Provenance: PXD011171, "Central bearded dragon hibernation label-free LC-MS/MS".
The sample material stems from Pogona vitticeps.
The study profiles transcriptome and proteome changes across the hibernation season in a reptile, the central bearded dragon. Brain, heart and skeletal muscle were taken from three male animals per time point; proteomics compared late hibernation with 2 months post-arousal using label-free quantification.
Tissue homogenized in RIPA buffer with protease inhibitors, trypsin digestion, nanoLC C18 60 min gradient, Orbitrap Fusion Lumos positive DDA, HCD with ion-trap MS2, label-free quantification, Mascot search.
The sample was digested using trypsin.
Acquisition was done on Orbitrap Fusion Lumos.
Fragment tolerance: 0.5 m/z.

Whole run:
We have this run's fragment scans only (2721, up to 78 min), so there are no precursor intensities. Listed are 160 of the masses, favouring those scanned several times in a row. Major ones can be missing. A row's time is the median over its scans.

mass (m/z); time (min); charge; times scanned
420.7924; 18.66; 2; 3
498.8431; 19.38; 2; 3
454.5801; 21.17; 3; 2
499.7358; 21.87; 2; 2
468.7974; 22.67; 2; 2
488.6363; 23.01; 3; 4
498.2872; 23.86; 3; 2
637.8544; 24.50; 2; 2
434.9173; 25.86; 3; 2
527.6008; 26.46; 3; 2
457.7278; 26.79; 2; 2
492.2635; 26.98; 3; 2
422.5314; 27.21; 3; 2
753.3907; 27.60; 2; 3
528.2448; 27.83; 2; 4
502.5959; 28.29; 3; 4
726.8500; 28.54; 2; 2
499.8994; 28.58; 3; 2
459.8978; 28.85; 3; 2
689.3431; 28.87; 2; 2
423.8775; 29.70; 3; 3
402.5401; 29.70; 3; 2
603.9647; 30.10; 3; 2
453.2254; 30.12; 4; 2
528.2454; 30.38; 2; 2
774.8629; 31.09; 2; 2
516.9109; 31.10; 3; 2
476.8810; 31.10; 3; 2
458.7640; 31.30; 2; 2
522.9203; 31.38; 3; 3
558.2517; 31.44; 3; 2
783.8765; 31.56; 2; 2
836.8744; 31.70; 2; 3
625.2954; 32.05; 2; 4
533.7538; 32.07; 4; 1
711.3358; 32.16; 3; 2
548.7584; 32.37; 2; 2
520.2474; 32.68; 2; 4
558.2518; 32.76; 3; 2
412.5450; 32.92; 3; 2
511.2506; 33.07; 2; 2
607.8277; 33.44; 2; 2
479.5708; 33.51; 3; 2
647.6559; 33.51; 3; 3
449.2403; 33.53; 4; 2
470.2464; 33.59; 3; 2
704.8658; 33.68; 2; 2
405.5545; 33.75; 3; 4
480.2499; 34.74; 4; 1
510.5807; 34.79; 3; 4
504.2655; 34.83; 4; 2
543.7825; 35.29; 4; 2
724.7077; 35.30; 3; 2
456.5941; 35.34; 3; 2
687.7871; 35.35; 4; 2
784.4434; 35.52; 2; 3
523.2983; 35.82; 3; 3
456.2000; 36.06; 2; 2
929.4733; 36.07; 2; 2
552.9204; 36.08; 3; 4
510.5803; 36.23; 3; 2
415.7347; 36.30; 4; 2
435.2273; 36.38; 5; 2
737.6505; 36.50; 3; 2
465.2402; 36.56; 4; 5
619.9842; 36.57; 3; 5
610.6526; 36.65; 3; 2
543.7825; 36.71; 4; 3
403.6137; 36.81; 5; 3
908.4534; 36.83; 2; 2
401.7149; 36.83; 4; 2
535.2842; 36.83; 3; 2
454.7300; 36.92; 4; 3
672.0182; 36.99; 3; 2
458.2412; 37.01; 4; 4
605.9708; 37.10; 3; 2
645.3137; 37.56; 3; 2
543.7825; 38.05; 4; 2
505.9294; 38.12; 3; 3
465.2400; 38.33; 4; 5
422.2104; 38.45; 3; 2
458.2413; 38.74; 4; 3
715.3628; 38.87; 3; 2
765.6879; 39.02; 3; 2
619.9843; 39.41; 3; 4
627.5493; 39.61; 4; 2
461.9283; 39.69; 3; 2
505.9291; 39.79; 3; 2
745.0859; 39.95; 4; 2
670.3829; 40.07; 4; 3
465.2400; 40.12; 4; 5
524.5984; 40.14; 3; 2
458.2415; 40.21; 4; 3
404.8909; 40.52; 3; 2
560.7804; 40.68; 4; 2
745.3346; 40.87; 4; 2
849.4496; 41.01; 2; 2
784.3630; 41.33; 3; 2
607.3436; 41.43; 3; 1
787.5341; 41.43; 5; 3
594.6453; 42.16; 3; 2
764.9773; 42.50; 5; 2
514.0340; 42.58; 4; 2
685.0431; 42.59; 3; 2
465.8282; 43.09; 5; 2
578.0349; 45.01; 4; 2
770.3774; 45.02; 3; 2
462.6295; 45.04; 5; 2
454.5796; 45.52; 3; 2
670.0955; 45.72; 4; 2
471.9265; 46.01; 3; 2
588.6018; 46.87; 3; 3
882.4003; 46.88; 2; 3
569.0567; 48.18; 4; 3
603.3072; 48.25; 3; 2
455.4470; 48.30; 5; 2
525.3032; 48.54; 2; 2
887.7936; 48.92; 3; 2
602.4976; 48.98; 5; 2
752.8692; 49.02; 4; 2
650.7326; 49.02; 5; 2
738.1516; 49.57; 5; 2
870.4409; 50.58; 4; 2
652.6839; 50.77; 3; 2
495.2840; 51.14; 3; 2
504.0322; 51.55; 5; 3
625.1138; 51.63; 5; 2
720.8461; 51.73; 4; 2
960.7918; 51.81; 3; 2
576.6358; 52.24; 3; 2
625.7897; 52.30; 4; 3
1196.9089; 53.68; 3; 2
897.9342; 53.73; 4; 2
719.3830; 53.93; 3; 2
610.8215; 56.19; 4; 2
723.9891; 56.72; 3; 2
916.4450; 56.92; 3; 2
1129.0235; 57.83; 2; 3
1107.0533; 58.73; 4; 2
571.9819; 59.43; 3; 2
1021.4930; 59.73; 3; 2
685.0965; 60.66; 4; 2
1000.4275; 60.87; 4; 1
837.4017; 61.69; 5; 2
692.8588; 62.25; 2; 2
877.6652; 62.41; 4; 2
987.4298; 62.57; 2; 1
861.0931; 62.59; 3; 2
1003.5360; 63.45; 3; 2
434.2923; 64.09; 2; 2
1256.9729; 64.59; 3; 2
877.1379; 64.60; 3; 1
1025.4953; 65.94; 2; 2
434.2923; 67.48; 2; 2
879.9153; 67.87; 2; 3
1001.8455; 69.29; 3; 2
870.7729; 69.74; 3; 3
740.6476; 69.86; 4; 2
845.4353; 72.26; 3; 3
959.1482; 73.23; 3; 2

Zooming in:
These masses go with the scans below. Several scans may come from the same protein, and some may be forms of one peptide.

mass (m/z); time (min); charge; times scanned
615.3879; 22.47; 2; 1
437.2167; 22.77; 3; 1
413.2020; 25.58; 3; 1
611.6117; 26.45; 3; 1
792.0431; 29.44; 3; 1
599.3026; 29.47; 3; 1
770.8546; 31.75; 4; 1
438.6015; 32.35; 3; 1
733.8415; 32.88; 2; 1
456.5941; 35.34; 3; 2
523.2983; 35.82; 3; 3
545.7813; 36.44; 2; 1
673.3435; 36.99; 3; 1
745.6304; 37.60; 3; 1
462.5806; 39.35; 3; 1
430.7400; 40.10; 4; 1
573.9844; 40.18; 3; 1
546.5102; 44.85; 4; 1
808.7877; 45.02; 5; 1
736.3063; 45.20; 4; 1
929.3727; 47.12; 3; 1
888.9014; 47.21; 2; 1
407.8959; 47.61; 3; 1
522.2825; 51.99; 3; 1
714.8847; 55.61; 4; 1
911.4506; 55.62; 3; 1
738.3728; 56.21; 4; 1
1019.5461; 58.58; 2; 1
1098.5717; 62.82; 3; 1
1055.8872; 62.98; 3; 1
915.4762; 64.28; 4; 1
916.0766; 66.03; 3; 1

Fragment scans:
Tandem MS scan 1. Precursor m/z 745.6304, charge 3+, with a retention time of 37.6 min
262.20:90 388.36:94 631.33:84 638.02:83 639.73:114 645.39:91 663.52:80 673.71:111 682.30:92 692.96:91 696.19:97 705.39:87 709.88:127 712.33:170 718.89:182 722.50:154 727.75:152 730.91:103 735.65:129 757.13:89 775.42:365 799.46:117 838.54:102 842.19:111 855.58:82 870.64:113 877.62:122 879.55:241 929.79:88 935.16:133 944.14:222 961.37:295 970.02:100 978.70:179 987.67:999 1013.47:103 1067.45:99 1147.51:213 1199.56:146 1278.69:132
Sequence: TC(+57.02)SEC(+57.02)QANHWGEPSQQC(+57.02)R
P(correct): 0.99
Protein: Laminin subunit beta-2 (LAMB2, A0A6J0TR89)
Ions assigned:
ion	m/z
b2	262.20
y6^2	388.36
b10^2 or b5	638.02
y17^3	712.33
b12^2	730.91
y12^2	735.65
y6	775.42
y13^2	799.46
y14^2	879.55
y15^2	944.14
y8	961.37
y16^2	987.67
y17^2	1067.45
y9	1147.51

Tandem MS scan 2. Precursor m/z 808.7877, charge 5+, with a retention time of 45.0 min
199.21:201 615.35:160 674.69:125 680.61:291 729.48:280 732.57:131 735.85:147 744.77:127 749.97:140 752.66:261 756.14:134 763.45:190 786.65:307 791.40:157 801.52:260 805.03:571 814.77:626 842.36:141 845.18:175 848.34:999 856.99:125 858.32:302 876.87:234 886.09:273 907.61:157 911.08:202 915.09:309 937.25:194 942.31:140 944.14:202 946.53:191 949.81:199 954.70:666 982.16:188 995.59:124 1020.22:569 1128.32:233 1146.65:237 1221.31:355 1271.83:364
Sequence: IISSHGC(+57.02)KVDNSSLTGESEPQTRSPEFTHENPLETR
P(correct): 0.90
Protein: Sodium/potassium-transporting ATPase subunit alpha (LOC110081459, A0ABM5F4D5)
Ions assigned:
ion	m/z
a2	199.21
y5	615.35
y6	729.48
b14^2	749.97
y19^3	752.66
y21^3	814.77
y22^3	848.34
y14^2	856.99
y7	858.32
y23^3	886.09
y15^2	907.61
y24^3	915.09
b18^2	937.25
y25^3	944.14
y8	995.59
y17^2 or y27^3	1020.22
y19^2	1128.32
y21^2	1221.31
y22^2	1271.83

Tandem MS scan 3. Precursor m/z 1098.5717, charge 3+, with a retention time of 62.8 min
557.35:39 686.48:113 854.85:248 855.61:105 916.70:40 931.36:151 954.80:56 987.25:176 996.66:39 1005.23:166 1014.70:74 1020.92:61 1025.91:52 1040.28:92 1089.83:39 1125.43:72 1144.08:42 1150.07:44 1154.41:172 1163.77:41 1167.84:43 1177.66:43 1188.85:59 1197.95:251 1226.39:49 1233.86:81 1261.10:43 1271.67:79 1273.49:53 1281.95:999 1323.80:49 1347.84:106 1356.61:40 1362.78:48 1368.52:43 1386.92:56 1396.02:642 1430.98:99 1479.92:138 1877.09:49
Sequence: FSTPAPMPASGGLAPTVLAPRSATTLDEPVWR
P(correct): 0.90
Protein: Synaptopodin 2-like protein (SYNPO2L, A0A6J0TH30)
Ions assigned:
ion	m/z
y4	557.35
y5	686.48
y25^3	854.85
y28^3	954.80
y29^3 or b10	987.25
y18^2	1005.23
y30^3	1020.92
b23^2	1089.83
y22^2	1154.41
y23-H2O^2	1188.85
y23^2	1197.95
y25^2	1281.95
y27-H2O^2	1386.92
y27^2	1396.02
y12	1430.98
y29^2	1479.92

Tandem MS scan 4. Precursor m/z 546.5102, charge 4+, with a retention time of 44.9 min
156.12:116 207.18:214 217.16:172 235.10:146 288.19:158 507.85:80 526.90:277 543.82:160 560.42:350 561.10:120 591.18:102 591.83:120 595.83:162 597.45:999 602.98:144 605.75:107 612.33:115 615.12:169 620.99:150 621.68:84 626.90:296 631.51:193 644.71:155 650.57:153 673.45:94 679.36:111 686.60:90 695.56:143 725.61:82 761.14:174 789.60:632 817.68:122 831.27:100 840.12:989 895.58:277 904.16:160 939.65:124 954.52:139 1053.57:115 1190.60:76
Sequence: FSAAQTGMQAHVWRPGSSQH
P(correct): 0.99
Protein: Synaptopodin 2-like protein (SYNPO2L, A0A6J0TH30)
Ions assigned:
ion	m/z
y1	156.12
a2	207.18
b2-H2O	217.16
b2	235.10
b3-H2O	288.19
y13^3	507.85
y14^3	526.90
y15^3	560.42
y10^2	595.83
y16^3	602.98
y6	612.33
b12^2	615.12
y17^3	626.90
y11^2	631.51
y18^3	650.57
y19^3	679.36
y12^2	695.56
y13^2	761.14
y14^2	789.60
y15^2	840.12
y16^2	904.16
y17^2	939.65
y8	954.52
y9	1053.57
y10	1190.60

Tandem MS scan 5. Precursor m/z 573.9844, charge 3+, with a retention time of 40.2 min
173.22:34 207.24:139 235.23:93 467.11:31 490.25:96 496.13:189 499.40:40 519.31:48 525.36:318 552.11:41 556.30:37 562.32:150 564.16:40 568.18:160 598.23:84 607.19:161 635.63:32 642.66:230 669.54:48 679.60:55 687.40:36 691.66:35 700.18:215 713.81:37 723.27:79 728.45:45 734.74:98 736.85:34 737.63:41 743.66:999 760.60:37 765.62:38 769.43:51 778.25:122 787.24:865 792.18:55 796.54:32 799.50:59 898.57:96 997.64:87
Sequence: FSSDASKVVARGPGLTK
P(correct): 0.99
Protein: Filamin-C isoform X1 (FLNC, A0ABM5GLI9)
Ions assigned:
ion	m/z
a2	207.24
b2	235.23
y15^3	496.13
y10^2	499.40
b16^3 or y16^3	525.36
prec-H2O^3	568.18
y12-H2O^2 or y12-NH3^2	598.23
y12^2	607.19
y13^2	642.66
y14^2	700.18
b7	723.27
y7	728.45
b15^2	736.85
y15^2	743.66
y16^2	787.24
y8	799.50
y9	898.57
y10	997.64

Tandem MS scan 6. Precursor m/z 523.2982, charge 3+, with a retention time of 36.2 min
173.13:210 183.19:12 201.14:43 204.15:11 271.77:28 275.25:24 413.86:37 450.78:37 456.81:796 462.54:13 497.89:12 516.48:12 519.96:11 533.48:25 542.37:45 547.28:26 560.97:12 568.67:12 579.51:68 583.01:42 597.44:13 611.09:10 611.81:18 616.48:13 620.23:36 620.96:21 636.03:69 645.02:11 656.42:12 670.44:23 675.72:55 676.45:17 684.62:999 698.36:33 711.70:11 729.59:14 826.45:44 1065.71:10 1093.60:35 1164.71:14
Sequence: SIPISREDKPAVAGK
P(correct): 0.99
Protein: Heat shock protein beta-6 (HSPB6, A0A6J0VBQ9)
Ions assigned:
ion	m/z
a2	173.13
b2	201.14
y6^2	271.77
y3	275.25
y13^3	456.81
y6	542.37
y11^2	579.51
y12^2	636.03
y7	670.44
y13^2	684.62

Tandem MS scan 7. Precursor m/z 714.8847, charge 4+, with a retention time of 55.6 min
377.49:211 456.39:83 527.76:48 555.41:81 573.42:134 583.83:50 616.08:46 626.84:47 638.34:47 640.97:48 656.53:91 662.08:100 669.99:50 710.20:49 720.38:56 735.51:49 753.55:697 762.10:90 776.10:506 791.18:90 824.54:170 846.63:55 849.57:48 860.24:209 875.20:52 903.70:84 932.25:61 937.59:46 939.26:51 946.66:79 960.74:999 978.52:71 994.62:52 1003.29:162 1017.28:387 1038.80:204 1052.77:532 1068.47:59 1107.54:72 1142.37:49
Sequence: TYEIRRFSTPAPMPASGGLAPTVLAPR
P(correct): 0.99
Protein: Synaptopodin 2-like protein (SYNPO2L, A0A6J0TH30)
Ions assigned:
ion	m/z
y7^2	377.49
y4	456.39
y5	555.41
y6	656.53
b11^2	662.08
y7-H2O	735.51
y7	753.55
b13^2	776.10
y8	824.54
b15^2	860.24
b16^2	903.70
b17^2	932.25
b18^2	960.74
y10	994.62
b19^2	1017.28
b20^2	1052.77

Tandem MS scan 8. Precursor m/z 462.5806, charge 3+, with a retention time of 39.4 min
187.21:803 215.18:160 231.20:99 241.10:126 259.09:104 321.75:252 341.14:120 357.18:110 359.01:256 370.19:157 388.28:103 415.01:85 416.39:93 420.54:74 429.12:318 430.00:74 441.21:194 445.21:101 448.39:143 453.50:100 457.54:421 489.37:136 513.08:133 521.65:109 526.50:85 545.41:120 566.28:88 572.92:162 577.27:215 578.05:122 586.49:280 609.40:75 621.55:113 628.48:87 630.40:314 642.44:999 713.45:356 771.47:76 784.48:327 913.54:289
Sequence: TIEEEAAPEIKR
P(correct): 0.99
Protein: Voltage-dependent L-type calcium channel subunit alpha (CACNA1S, A0ABM5G7D1)
Ions assigned:
ion	m/z
a2	187.21
b2	215.18
y5^2	321.75
y6^2	357.18
y3	416.39
y11^3	429.12
a4	445.21
y8-H2O^2	448.39
y8^2	457.54
y4	545.41
y10^2	586.49
y5	642.44
y6	713.45
y7	784.48
y8	913.54

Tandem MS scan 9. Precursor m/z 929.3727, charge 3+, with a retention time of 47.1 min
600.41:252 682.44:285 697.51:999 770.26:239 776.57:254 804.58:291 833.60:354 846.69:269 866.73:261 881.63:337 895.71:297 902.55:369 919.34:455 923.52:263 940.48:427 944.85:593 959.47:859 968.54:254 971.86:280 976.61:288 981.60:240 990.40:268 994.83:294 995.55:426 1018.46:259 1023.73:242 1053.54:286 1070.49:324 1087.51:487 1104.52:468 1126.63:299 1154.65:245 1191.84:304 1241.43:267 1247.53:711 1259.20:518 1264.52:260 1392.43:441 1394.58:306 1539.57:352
Sequence: C(+57.02)LYHTEGDQC(+57.02)QFC(+57.02)QGGYYGDATR
P(correct): 0.99
Protein: Laminin subunit beta-2 (LAMB2, A0A6J0TR89)
Ions assigned:
ion	m/z
y6	682.44
b12^2	770.26
b6	804.58
y8	902.55
prec-H2O^3	923.52
y9	959.47
b16^2	971.86
b8	976.61
y10	1087.51
b9	1104.52
y11	1247.53
b10	1264.52
b11	1392.43
y12	1394.58
b12	1539.57

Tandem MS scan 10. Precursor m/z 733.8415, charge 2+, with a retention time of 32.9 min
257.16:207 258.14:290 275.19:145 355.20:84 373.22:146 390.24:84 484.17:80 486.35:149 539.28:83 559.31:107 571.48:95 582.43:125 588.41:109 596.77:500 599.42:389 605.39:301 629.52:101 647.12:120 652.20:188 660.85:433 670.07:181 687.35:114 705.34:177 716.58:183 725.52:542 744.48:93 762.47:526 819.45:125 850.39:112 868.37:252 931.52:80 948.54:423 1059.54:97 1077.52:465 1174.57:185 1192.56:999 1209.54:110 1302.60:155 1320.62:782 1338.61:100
Sequence: KKNDIYGEEDQQ
P(correct): 0.99
Protein: Rab GDP dissociation inhibitor (GDI2, A0ABM5GLL2)
Ions assigned:
ion	m/z
b2 or y2-H2O	257.16
y2-NH3	258.14
y2	275.19
y3-NH3	373.22
y3	390.24
b4	486.35
b9^2	539.28
a5	571.48
b5-NH3	582.43
b10^2	596.77
b5	599.42
b11^2 or y11-H2O^2	660.85
y11^2	670.07
y6-H2O	687.35
y6	705.34
b6-H2O	744.48
b6	762.47
b7	819.45
y7-H2O	850.39
y7	868.37
b8-NH3	931.52
b8	948.54
b9-H2O	1059.54
b9	1077.52
b10-H2O	1174.57
b10	1192.56
b11-H2O	1302.60
b11	1320.62
y11	1338.61

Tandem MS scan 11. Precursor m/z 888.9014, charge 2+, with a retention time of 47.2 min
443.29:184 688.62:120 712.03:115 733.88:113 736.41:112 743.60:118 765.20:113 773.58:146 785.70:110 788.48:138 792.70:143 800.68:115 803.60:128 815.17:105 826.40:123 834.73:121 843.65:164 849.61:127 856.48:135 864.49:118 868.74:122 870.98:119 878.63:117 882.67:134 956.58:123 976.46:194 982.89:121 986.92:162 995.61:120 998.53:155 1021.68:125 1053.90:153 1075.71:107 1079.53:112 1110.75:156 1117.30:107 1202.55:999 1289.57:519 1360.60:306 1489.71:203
Sequence: TSVEASPESTFEYSSR
P(correct): 0.90
Protein: Synaptopodin (SYNPO, A0A6J0UP34)
Ions assigned:
ion	m/z
y6	788.48
y8	976.46
y10	1202.55
y11	1289.57
y12	1360.60
y13	1489.71

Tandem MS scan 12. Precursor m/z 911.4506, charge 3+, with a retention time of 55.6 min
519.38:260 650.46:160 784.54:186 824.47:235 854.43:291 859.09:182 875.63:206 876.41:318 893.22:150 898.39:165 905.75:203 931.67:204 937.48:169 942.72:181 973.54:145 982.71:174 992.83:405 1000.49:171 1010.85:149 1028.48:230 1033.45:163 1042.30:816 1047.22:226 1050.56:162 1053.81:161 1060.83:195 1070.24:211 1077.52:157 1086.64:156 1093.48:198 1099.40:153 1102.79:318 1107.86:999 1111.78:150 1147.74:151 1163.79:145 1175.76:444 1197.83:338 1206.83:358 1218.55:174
Sequence: TITSQWKEEDATVARPAVVMPTMGN
P(correct): 0.90
Protein: methylmalonate-semialdehyde dehydrogenase (CoA acylating) (ALDH6A1, A0A6J0UXF8)
Ions assigned:
ion	m/z
y5	519.38
y6	650.46
b15^2	859.09
prec-H2O^3	905.75
b18^2	992.83
b19^2	1042.30
b20^2	1107.86
b22-H2O^2	1197.83
b22^2	1206.83
b10	1218.55

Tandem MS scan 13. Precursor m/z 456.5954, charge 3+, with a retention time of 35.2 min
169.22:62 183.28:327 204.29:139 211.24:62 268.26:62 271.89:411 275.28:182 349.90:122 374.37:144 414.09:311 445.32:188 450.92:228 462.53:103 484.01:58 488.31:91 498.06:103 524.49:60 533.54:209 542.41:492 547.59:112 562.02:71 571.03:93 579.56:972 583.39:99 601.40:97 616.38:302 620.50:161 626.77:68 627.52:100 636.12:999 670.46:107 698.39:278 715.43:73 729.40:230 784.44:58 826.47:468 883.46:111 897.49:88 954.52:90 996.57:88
Compared with scan 6, the neutral mass is about 200.11 Da lighter. Shared peaks include that scan's y3, y6, y6^2, y7, y11^2 and y12^2.
Sequence: PISREDKPAVAGK
P(correct): 0.90
Protein: Heat shock protein beta-6 (HSPB6, A0A6J0VBQ9)
Ions assigned:
ion	m/z
a2	183.28
y2	204.29
b2	211.24
y6^2	271.89
y3	275.28
b6^2	349.90
y4	374.37
b7^2	414.09
y5	445.32
prec-H2O^3	450.92
b8^2	462.53
b9^2	498.06
y6	542.41
b10^2	547.59
y11^2	579.56
b5	583.39
y12-H2O^2	626.77
y12^2	636.12
y7	670.46
b6	698.39
b7	826.47
y9-NH3	897.49

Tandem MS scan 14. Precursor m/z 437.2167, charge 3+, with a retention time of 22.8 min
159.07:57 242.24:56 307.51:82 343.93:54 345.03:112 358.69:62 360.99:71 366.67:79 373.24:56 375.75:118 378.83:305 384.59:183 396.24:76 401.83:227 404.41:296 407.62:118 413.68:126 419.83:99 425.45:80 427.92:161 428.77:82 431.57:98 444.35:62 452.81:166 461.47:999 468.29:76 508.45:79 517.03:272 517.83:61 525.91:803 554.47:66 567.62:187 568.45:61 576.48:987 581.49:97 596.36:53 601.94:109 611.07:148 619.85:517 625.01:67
Sequence: ASTENGHQPRGR
P(correct): 0.99
Protein: Smoothelin-like protein 2 (SMTNL2, A0ABM5EMZ4)
Ions assigned:
ion	m/z
b2	159.07
y6^2	375.75
y10^3	384.59
y7^2 or b8-H2O^2	404.41
prec-H2O^3	431.57
b9-H2O^2 or y8-NH3^2	452.81
y8^2	461.47
y4-NH3	468.29
y9^2	525.91
y10^2	576.48
y5-NH3	596.36
y11^2	619.85

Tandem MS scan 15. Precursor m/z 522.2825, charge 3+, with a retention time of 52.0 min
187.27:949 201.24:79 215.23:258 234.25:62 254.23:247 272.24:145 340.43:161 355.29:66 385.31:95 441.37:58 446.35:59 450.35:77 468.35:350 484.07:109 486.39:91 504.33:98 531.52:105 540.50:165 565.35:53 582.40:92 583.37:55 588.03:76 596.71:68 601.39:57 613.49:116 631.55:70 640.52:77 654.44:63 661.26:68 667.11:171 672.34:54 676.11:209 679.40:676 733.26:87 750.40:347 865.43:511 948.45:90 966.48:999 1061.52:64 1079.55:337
Sequence: TIASLLTDAPNPHSK
P(correct): 0.99
Protein: Synaptopodin 2-like protein (SYNPO2L, A0A6J0TH30)
Ions assigned:
ion	m/z
a2	187.27
b2	215.23
y2	234.25
y6^2	340.43
b4-H2O	355.29
y4-H2O	450.35
y4	468.35
y9^2	484.07
b5	486.39
y10-H2O^2	531.52
y10^2 or b11-H2O^2	540.50
y5-NH3	565.35
y5	582.40
y11-H2O^2	588.03
y12-H2O^2	631.55
y12^2	640.52
y13^2	676.11
y6	679.40
y7	750.40
y8	865.43
y9-H2O	948.45
y9	966.48
y10-H2O	1061.52
y10	1079.55

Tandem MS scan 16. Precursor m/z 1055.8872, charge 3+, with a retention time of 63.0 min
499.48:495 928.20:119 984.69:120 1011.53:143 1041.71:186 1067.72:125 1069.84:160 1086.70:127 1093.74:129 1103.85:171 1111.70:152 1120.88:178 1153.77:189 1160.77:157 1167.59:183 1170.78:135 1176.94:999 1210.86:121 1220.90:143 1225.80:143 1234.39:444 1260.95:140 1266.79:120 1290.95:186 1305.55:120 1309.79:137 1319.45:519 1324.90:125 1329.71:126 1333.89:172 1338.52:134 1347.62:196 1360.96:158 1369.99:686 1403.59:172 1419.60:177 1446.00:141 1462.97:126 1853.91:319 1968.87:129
Sequence: LGASVTGIDPLEENIRTAELHTSFDPALAK
P(correct): 0.90
Protein: Ubiquinone biosynthesis O-methyltransferase, mitochondrial (COQ3, A0A6J0SRV9)
Ions assigned:
ion	m/z
y5	499.48
y10	1086.70
b12	1153.77
y21-H2O^2	1167.59
y21^2	1176.94
y22^2	1234.39
y23^2	1290.95
y24^2	1319.45
y25-H2O^2	1360.96
y25^2	1369.99
y26^2	1419.60
y27^2	1462.97

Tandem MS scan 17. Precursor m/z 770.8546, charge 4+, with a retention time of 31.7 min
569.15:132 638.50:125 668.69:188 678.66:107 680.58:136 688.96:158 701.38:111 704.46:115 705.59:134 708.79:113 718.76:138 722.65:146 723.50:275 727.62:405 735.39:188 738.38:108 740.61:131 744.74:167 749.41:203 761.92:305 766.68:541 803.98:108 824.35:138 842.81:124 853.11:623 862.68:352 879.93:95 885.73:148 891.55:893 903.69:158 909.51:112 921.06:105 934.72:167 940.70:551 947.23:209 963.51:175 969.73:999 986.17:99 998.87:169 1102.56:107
Sequence: SSSFSDEHSSHSTPTGTLEHEGDKGKHAK
P(correct): 0.99
Protein: Neuroblast differentiation-associated protein AHNAK (AHNAK, A0ABM5F573)
Ions assigned:
ion	m/z
b12^2	638.50
b13^2	688.96
y23^3	824.35
y16^2	853.11
y24^3	862.68
y25^3	891.55
y17^2	903.69
y26^3	940.70
y18^2	947.23
y9 or y27^3	969.73
y21^2	1102.56

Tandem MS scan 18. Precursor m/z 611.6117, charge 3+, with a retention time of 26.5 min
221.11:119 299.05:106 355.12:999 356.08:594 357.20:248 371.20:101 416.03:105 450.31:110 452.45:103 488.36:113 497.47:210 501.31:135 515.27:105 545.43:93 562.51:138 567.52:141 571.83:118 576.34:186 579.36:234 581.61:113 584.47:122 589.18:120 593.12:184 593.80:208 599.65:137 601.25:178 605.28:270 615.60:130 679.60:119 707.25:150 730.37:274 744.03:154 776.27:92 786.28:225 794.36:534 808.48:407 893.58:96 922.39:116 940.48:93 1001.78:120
Sequence: ENHAKADSSVSQEQM(+15.99)R
P(correct): 0.90
Protein: Protein kinase C and casein kinase substrate in neurons protein 3 isoform X1 (PACSIN3, A0ABM5F9P9)
Ions assigned:
ion	m/z
y3	450.31
y4	579.36
y5	707.25
y6-H2O	776.27
y6	794.36
y7	893.58
b9-H2O	922.39
b9	940.48

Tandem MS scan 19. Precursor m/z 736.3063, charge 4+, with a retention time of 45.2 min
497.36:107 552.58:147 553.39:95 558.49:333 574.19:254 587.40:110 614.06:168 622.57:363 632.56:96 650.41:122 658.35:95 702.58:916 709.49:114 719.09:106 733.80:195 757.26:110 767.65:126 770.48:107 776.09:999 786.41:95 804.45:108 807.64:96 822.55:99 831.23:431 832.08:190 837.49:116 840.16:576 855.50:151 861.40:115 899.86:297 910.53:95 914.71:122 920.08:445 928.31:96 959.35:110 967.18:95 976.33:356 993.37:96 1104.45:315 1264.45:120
Against scan 9, the neutral mass is about 156.10 Da heavier. Recurring here: scan 9's b6, b8, b9, b10 and b12^2.
Sequence: C(+57.02)LYHTEGDQC(+57.02)QFC(+57.02)QGGYYGDATRR
P(correct): 0.90
Protein: Laminin subunit beta-2 (LAMB2, A0A6J0TR89)
Ions assigned:
ion	m/z
y10^2	558.49
b4	574.19
y11^2	622.57
y6-NH3	658.35
y12^2	702.58
b12^2	770.48
y13^2	776.09
b6	804.45
y14^2	840.16
b7	861.40
b14^2	914.71
y15^2	920.08
y23^3	928.31
b8	976.33
b9	1104.45
b10	1264.45

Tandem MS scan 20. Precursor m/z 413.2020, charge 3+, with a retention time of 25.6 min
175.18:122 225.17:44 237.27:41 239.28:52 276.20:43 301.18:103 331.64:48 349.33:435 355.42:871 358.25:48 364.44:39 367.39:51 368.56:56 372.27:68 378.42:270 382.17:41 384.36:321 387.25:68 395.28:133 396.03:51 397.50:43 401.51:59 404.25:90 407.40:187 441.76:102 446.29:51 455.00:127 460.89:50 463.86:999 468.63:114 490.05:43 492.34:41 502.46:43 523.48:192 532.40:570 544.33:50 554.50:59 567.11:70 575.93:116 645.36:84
Sequence: SSHTYTRTER
P(correct): 0.90
Protein: Filamin-C isoform X1 (FLNC, A0ABM5GLI9)
Ions assigned:
ion	m/z
y1 or b2	175.18
y8^3 or b9^3	355.42
y9^3	384.36
y3-H2O	387.25
b4-H2O	395.28
y6-H2O^2	404.25
prec-H2O^3	407.40
y7-H2O^2	455.00
y7^2	463.86
b9-H2O^2 or y8-H2O^2	523.48
y8^2 or b9^2	532.40
y4-NH3	544.33
y9^2	575.93
y5-NH3	645.36

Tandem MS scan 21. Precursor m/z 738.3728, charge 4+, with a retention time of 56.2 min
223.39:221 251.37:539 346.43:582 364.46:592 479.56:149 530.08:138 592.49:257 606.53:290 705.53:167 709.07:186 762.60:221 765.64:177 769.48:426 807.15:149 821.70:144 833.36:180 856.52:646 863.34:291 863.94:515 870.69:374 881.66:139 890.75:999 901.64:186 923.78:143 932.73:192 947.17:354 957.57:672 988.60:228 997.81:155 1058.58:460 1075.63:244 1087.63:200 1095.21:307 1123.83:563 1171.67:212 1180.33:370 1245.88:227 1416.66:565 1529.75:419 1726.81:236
Sequence: HLIPMIGPVEHPVDEDLTTSYMEKAK
P(correct): 0.99
Protein: Synaptopodin 2-like protein (SYNPO2L, A0A6J0TH30)
Ions assigned:
ion	m/z
a2	223.39
b2	251.37
y3	346.43
b3	364.46
y8^2	479.56
y9^2	530.08
b5	592.49
y5	606.53
b6	705.53
b7	762.60
y6	769.48
b15^2	833.36
y7	856.52
y23^3 or b23-H2O^3	863.34
y15^2	863.94
b16-H2O^2	881.66
b16^2	890.75
y16-H2O^2	923.78
y16^2	932.73
b17^2	947.17
y8	957.57
b18^2	997.81
y9	1058.58
b10	1087.63
y19^2	1095.21
y20^2	1123.83
y10	1171.67
y21^2	1180.33
y22^2	1245.88
y15	1726.81

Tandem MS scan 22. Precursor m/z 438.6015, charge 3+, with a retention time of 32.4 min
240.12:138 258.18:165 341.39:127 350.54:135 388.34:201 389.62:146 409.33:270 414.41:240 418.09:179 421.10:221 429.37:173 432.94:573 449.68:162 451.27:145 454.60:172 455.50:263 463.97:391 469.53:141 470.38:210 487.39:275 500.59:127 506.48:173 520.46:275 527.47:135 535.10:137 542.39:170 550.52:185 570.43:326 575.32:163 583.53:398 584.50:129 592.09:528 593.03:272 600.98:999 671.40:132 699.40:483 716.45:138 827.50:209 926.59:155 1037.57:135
Sequence: LTRAQEKVLQK
P(correct): 0.99
Protein: Myc box-dependent-interacting protein 1 isoform X1 (BIN1, A0ABM5F7G4)
Ions assigned:
ion	m/z
y2-NH3	258.18
b6^2	350.54
y3	388.34
b7^2	414.41
prec-H2O^3	432.94
b8^2	463.97
y4-NH3	470.38
y4	487.39
b9^2	520.46
y9^2	550.52
b5	570.43
y10-H2O^2	592.09
y10^2	600.98
b6	699.40
b7	827.50
b8	926.59

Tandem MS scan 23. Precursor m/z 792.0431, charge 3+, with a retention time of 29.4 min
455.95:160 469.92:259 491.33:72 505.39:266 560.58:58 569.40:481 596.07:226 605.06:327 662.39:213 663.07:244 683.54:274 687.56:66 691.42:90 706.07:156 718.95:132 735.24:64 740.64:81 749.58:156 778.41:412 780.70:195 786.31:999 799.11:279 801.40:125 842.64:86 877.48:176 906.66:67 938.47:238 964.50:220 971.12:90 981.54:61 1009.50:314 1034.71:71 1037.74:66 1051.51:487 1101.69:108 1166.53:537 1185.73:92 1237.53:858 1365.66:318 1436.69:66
Sequence: TAQTRENHAKADSSVSQEQMR
P(correct): 0.99
Protein: Protein kinase C and casein kinase substrate in neurons protein 3 isoform X1 (PACSIN3, A0ABM5F9P9)
Ions assigned:
ion	m/z
y12^3	455.95
b8^2	469.92
b9^2	505.39
b10-H2O^2	560.58
b10^2	569.40
b11-H2O^2	596.07
b11^2	605.06
b12^2	662.39
y12^2	683.54
b6	687.56
y5	691.42
b13^2	706.07
y13^2	718.95
b14-H2O^2	740.64
b14^2	749.58
y6	778.41
prec-H2O^3	786.31
b15^2	799.11
b7	801.40
b16^2	842.64
y7	877.48
b17^2	906.66
b8	938.47
y8	964.50
b18^2	971.12
a9	981.54
b9	1009.50
y18^2	1037.74
y9	1051.51
y19^2	1101.69
y10	1166.53
y11	1237.53
y12	1365.66
y13	1436.69

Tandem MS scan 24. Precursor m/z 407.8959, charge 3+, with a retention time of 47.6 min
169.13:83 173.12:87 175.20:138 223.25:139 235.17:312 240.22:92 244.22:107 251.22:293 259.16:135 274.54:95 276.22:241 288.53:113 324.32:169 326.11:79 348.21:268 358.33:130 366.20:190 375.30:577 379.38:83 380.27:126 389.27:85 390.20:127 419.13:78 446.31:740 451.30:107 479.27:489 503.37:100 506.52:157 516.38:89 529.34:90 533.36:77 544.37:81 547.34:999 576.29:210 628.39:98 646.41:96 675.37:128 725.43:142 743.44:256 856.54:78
Sequence: MPHLPVTAVTR
P(correct): 0.99
Protein: Smoothelin-like protein 2 (SMTNL2, A0ABM5EMZ4)
Ions assigned:
ion	m/z
y1	175.20
b4^2	240.22
y2-NH3	259.16
y5^2	274.54
y2	276.22
b3-H2O	348.21
b3	366.20
y3	375.30
y4	446.31
a4	451.30
b4	479.27
y5-H2O	529.34
y5	547.34
b5	576.29
y6-H2O	628.39
y6	646.41
b6	675.37
y7-H2O	725.43
y7	743.44
y8	856.54

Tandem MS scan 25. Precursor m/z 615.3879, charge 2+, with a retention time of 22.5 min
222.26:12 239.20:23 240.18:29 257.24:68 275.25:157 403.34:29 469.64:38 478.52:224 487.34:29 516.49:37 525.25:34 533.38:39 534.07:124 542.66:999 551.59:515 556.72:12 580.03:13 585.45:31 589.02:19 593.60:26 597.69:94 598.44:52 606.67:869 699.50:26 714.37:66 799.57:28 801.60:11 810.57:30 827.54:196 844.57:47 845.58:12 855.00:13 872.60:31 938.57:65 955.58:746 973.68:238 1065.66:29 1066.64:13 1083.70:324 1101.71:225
Sequence: unidentified

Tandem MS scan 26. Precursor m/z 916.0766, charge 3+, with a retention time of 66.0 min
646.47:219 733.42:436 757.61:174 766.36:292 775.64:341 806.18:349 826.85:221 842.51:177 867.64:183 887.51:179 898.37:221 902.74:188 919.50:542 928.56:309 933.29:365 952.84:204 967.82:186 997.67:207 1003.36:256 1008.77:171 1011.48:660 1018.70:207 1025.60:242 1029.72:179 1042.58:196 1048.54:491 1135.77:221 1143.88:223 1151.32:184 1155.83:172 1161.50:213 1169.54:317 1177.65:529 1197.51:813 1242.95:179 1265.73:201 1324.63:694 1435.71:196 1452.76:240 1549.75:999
Sequence: NTHGPGMAMNWPQFEEWSLETQR
P(correct): 0.99
Protein: Protein kinase C and casein kinase substrate in neurons protein 3 isoform X1 (PACSIN3, A0ABM5F9P9)
Ions assigned:
ion	m/z
y5	646.47
y6	733.42
b8	766.36
y12^2	775.64
y7	919.50
b10	1011.48
y8	1048.54
y9	1177.65
b11 or y20^2	1197.51
y10	1324.63
y11-NH3	1435.71
y11	1452.76
y12	1549.75

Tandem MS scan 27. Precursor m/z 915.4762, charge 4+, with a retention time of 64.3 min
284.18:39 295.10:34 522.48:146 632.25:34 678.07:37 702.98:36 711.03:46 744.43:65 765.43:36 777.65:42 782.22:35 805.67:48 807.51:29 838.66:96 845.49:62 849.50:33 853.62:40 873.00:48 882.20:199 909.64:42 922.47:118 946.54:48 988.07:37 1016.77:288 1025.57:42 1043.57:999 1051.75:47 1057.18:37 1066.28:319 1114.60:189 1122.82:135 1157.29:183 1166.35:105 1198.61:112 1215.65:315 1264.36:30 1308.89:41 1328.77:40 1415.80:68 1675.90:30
Sequence: YMMPKGVDPSKVASALSPDGVLSITAPTTGQAALER
P(correct): 0.99
Protein: Heat shock protein beta-6 (HSPB6, A0A6J0VBQ9)
Ions assigned:
ion	m/z
b2	295.10
y10^2	522.48
b13^2	702.98
y7	744.43
b7	807.51
b16^2	838.66
y8	845.49
b17^2	882.20
b8	922.47
y9	946.54
b19^2	988.07
b20^2	1016.77
y10-H2O	1025.57
y10	1043.57
b21-H2O^2	1057.18
b21^2	1066.28
y11	1114.60
b22^2	1122.82
b23-H2O^2	1157.29
b23^2	1166.35
y12-NH3	1198.61
y12	1215.65
b25-H2O^2	1264.36
b26^2	1308.89
y13	1328.77
y14	1415.80
b16	1675.90

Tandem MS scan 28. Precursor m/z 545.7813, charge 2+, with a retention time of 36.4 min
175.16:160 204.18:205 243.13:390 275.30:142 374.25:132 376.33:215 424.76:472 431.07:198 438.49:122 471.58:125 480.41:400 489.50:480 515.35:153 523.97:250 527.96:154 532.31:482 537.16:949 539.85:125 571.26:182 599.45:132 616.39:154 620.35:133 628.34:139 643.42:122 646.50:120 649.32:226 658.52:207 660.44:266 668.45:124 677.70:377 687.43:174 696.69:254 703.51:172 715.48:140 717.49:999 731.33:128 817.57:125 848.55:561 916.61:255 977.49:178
Sequence: (+42.01)-AEMGKGVTAGK
P(correct): 0.99
Protein: Myc box-dependent-interacting protein 1 isoform X1 (BIN1, A0ABM5F7G4)
Ions assigned:
ion	m/z
y2	204.18
b2	243.13
y3	275.30
b3	374.25
y4	376.33
y9^2	424.76
b4	431.07
y10-H2O^2	480.41
y10^2	489.50
y6-NH3	515.35
y6	532.31
prec-H2O^2	537.16
b6	616.39
y7-NH3	643.42
y7	660.44
a7	687.43
b7	715.48
y8	717.49
y9	848.55
y10	977.49

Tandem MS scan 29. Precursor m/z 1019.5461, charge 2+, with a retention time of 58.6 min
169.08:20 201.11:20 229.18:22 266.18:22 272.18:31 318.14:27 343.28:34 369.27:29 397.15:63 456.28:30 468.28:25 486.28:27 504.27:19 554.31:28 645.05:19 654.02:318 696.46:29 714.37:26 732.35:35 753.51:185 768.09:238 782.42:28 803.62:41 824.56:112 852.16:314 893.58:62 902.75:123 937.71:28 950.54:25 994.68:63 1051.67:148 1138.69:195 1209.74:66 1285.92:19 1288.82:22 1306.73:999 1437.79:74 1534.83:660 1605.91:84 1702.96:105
Against scan 7, the neutral mass is about 818.43 Da lighter. Shared peaks include that scan's y4, y7, y8 and y10.
Sequence: FSTPAPMPASGGLAPTVLAPR
P(correct): 0.99
Protein: Synaptopodin 2-like protein (SYNPO2L, A0A6J0TH30)
Ions assigned:
ion	m/z
y2	272.18
b3-H2O	318.14
y3	343.28
y4	456.28
b5-H2O	486.28
b5	504.27
y14^2	654.02
b7-H2O	714.37
b7	732.35
y7	753.51
y16^2	768.09
y17^2	803.62
y8	824.56
y18^2	852.16
y19-H2O^2	893.58
y19^2	902.75
y9	937.71
y10	994.68
y11	1051.67
y12	1138.69
y13	1209.74
y14-H2O	1288.82
y14	1306.73
y15	1437.79
y16	1534.83
y17	1605.91
y18	1702.96

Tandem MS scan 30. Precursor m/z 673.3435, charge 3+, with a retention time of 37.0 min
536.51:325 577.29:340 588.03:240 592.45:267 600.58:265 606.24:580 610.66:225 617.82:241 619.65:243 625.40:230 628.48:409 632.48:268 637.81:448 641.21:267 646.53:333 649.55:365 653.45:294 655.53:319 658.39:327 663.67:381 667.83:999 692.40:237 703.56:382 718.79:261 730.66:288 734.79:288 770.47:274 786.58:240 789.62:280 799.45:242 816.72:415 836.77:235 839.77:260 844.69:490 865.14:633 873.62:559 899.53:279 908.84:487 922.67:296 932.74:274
Sequence: GGASPSRPSSSSSFQVARPR
P(correct): 0.60
Protein: Synaptopodin 2-like protein (SYNPO2L, A0A6J0TH30), if the peptide is right
Ions assigned:
ion	m/z
b8-H2O	692.40
y13^2	703.56
y7 or y16^2	873.62
b19^2	922.67

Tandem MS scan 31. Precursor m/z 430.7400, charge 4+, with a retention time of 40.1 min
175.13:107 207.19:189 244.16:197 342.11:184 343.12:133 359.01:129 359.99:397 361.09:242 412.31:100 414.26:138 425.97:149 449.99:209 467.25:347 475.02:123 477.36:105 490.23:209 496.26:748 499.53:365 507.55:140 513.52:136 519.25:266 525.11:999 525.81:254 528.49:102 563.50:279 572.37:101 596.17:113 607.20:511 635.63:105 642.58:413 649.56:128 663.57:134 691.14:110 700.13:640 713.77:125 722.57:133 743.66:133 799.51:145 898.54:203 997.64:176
Same neutral mass as scan 5, in a different charge state and at about the same time. Recurring here: scan 5's y9, y10, y10^2, y12^2, y13^2, y14^2, y15^2 and y15^3.
Sequence: FSSDASKVVARGPGLTK
P(correct): 0.99
Protein: Filamin-C isoform X1 (FLNC, A0ABM5GLI9)
Ions assigned:
ion	m/z
a2	207.19
y9^2	449.99
y14^3	467.25
y15^3	496.26
y10^2	499.53
y16^3	525.11
y11^2	563.50
y6	572.37
y12^2	607.20
y13^2	642.58
y14-H2O^2	691.14
y14^2	700.13
y15^2	743.66
y8	799.51
y9	898.54
y10	997.64

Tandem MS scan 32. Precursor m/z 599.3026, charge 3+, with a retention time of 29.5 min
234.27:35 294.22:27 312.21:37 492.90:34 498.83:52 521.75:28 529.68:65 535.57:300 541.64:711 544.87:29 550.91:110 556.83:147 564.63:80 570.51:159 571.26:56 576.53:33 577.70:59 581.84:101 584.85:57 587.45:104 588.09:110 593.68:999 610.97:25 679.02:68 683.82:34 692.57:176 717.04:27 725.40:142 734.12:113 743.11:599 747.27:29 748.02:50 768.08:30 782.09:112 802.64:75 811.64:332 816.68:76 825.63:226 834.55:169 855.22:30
Compared with scan 20, this peptide measures about 558.30 Da heavier. Shifted by that mass, divided by the ion's charge: scan 20's y7^2 to 743.11 (y12^2 here), y9^2 to 855.22 (y14^2 here), y9^3 to 570.51 (y14^3 here).
Sequence: SSHTYTRTERTEISK
P(correct): 0.99
Protein: Filamin-C isoform X1 (FLNC, A0ABM5GLI9)
Ions assigned:
ion	m/z
y2	234.27
b3	312.21
y13^3	541.64
b14^3	550.91
y14^3	570.51
prec-H2O^3	593.68
y11^2	692.57
b12^2	725.40
y12-H2O^2	734.12
y12^2	743.11
b13^2	782.09
y13^2	811.64
b14^2	825.63
y14^2	855.22

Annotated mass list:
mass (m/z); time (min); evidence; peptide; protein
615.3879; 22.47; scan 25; unlabelled; -
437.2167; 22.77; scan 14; ASTENGHQPRGR; SMTNL2
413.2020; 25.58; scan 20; SSHTYTRTER; FLNC
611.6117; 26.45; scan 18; ENHAKADSSVSQEQM(+15.99)R; PACSIN3
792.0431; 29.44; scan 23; TAQTRENHAKADSSVSQEQMR; PACSIN3
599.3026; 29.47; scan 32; SSHTYTRTERTEISK; FLNC
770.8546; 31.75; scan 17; SSSFSDEHSSHSTPTGTLEHEGDKGKHAK; AHNAK
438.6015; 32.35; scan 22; LTRAQEKVLQK; BIN1
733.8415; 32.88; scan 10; KKNDIYGEEDQQ; GDI2
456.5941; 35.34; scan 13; PISREDKPAVAGK; HSPB6
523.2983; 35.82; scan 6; SIPISREDKPAVAGK; HSPB6
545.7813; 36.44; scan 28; (+42.01)-AEMGKGVTAGK; BIN1
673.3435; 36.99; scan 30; GGASPSRPSSSSSFQVARPR (uncertain); SYNPO2L, if the peptide is right
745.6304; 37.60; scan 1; TC(+57.02)SEC(+57.02)QANHWGEPSQQC(+57.02)R; LAMB2
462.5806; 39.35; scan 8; TIEEEAAPEIKR; CACNA1S
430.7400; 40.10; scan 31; FSSDASKVVARGPGLTK; FLNC
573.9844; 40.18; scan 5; FSSDASKVVARGPGLTK; FLNC
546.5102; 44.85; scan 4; FSAAQTGMQAHVWRPGSSQH; SYNPO2L
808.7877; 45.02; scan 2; IISSHGC(+57.02)KVDNSSLTGESEPQTRSPEFTHENPLETR; Sodium/potassium-transporting ATPase subunit alpha (A0ABM5F4D5)
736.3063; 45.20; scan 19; C(+57.02)LYHTEGDQC(+57.02)QFC(+57.02)QGGYYGDATRR; LAMB2
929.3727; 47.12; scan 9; C(+57.02)LYHTEGDQC(+57.02)QFC(+57.02)QGGYYGDATR; LAMB2
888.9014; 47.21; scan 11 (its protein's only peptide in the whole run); TSVEASPESTFEYSSR; SYNPO (rests on one peptide)
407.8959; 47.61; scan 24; MPHLPVTAVTR; SMTNL2
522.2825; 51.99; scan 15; TIASLLTDAPNPHSK; SYNPO2L
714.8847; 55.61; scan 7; TYEIRRFSTPAPMPASGGLAPTVLAPR; SYNPO2L
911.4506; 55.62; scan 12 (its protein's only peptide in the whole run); TITSQWKEEDATVARPAVVMPTMGN; ALDH6A1 (rests on one peptide)
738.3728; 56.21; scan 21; HLIPMIGPVEHPVDEDLTTSYMEKAK; SYNPO2L
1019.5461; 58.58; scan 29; FSTPAPMPASGGLAPTVLAPR; SYNPO2L
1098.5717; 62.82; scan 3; FSTPAPMPASGGLAPTVLAPRSATTLDEPVWR; SYNPO2L
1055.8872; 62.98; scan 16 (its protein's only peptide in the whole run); LGASVTGIDPLEENIRTAELHTSFDPALAK; COQ3 (rests on one peptide)
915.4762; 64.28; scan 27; YMMPKGVDPSKVASALSPDGVLSITAPTTGQAALER; HSPB6
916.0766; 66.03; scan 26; NTHGPGMAMNWPQFEEWSLETQR; PACSIN3

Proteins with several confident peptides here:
- Scans 1, 9 and 19: 3 peptides of Laminin subunit beta-2 (LAMB2, A0A6J0TR89). These scans cover residues 990-1013 and 1104-1121 of its 1776 residues.
- Scans 3, 4, 7, 15, 21 and 29: 6 peptides of Synaptopodin 2-like protein (SYNPO2L, A0A6J0TH30). These scans cover residues 279-304, 328-342, 963-1000 and 1054-1073 of its 1073 residues. Scan 30 may belong here too.
- Scans 5, 20, 31 and 32: 3 peptides of Filamin-C isoform X1 (FLNC, A0ABM5GLI9). These scans cover residues 2185-2199 and 2639-2655 of its 2733 residues.
- Scans 6, 13 and 27: 3 peptides of Heat shock protein beta-6 (HSPB6, A0A6J0VBQ9). These scans cover residues 121-171 of its 171 residues.
- Scans 14 and 24: 2 peptides of Smoothelin-like protein 2 (SMTNL2, A0ABM5EMZ4). These scans cover residues 148-159 and 204-214 of its 479 residues.
- Scans 18, 23 and 26: 3 peptides of Protein kinase C and casein kinase substrate in neurons protein 3 isoform X1 (PACSIN3, A0ABM5F9P9). These scans cover residues 187-207 and 307-329 of its 478 residues.
- Scans 22 and 28: 2 peptides of Myc box-dependent-interacting protein 1 isoform X1 (BIN1, A0ABM5F7G4). These scans cover residues 2-12 and 21-31 of its 619 residues.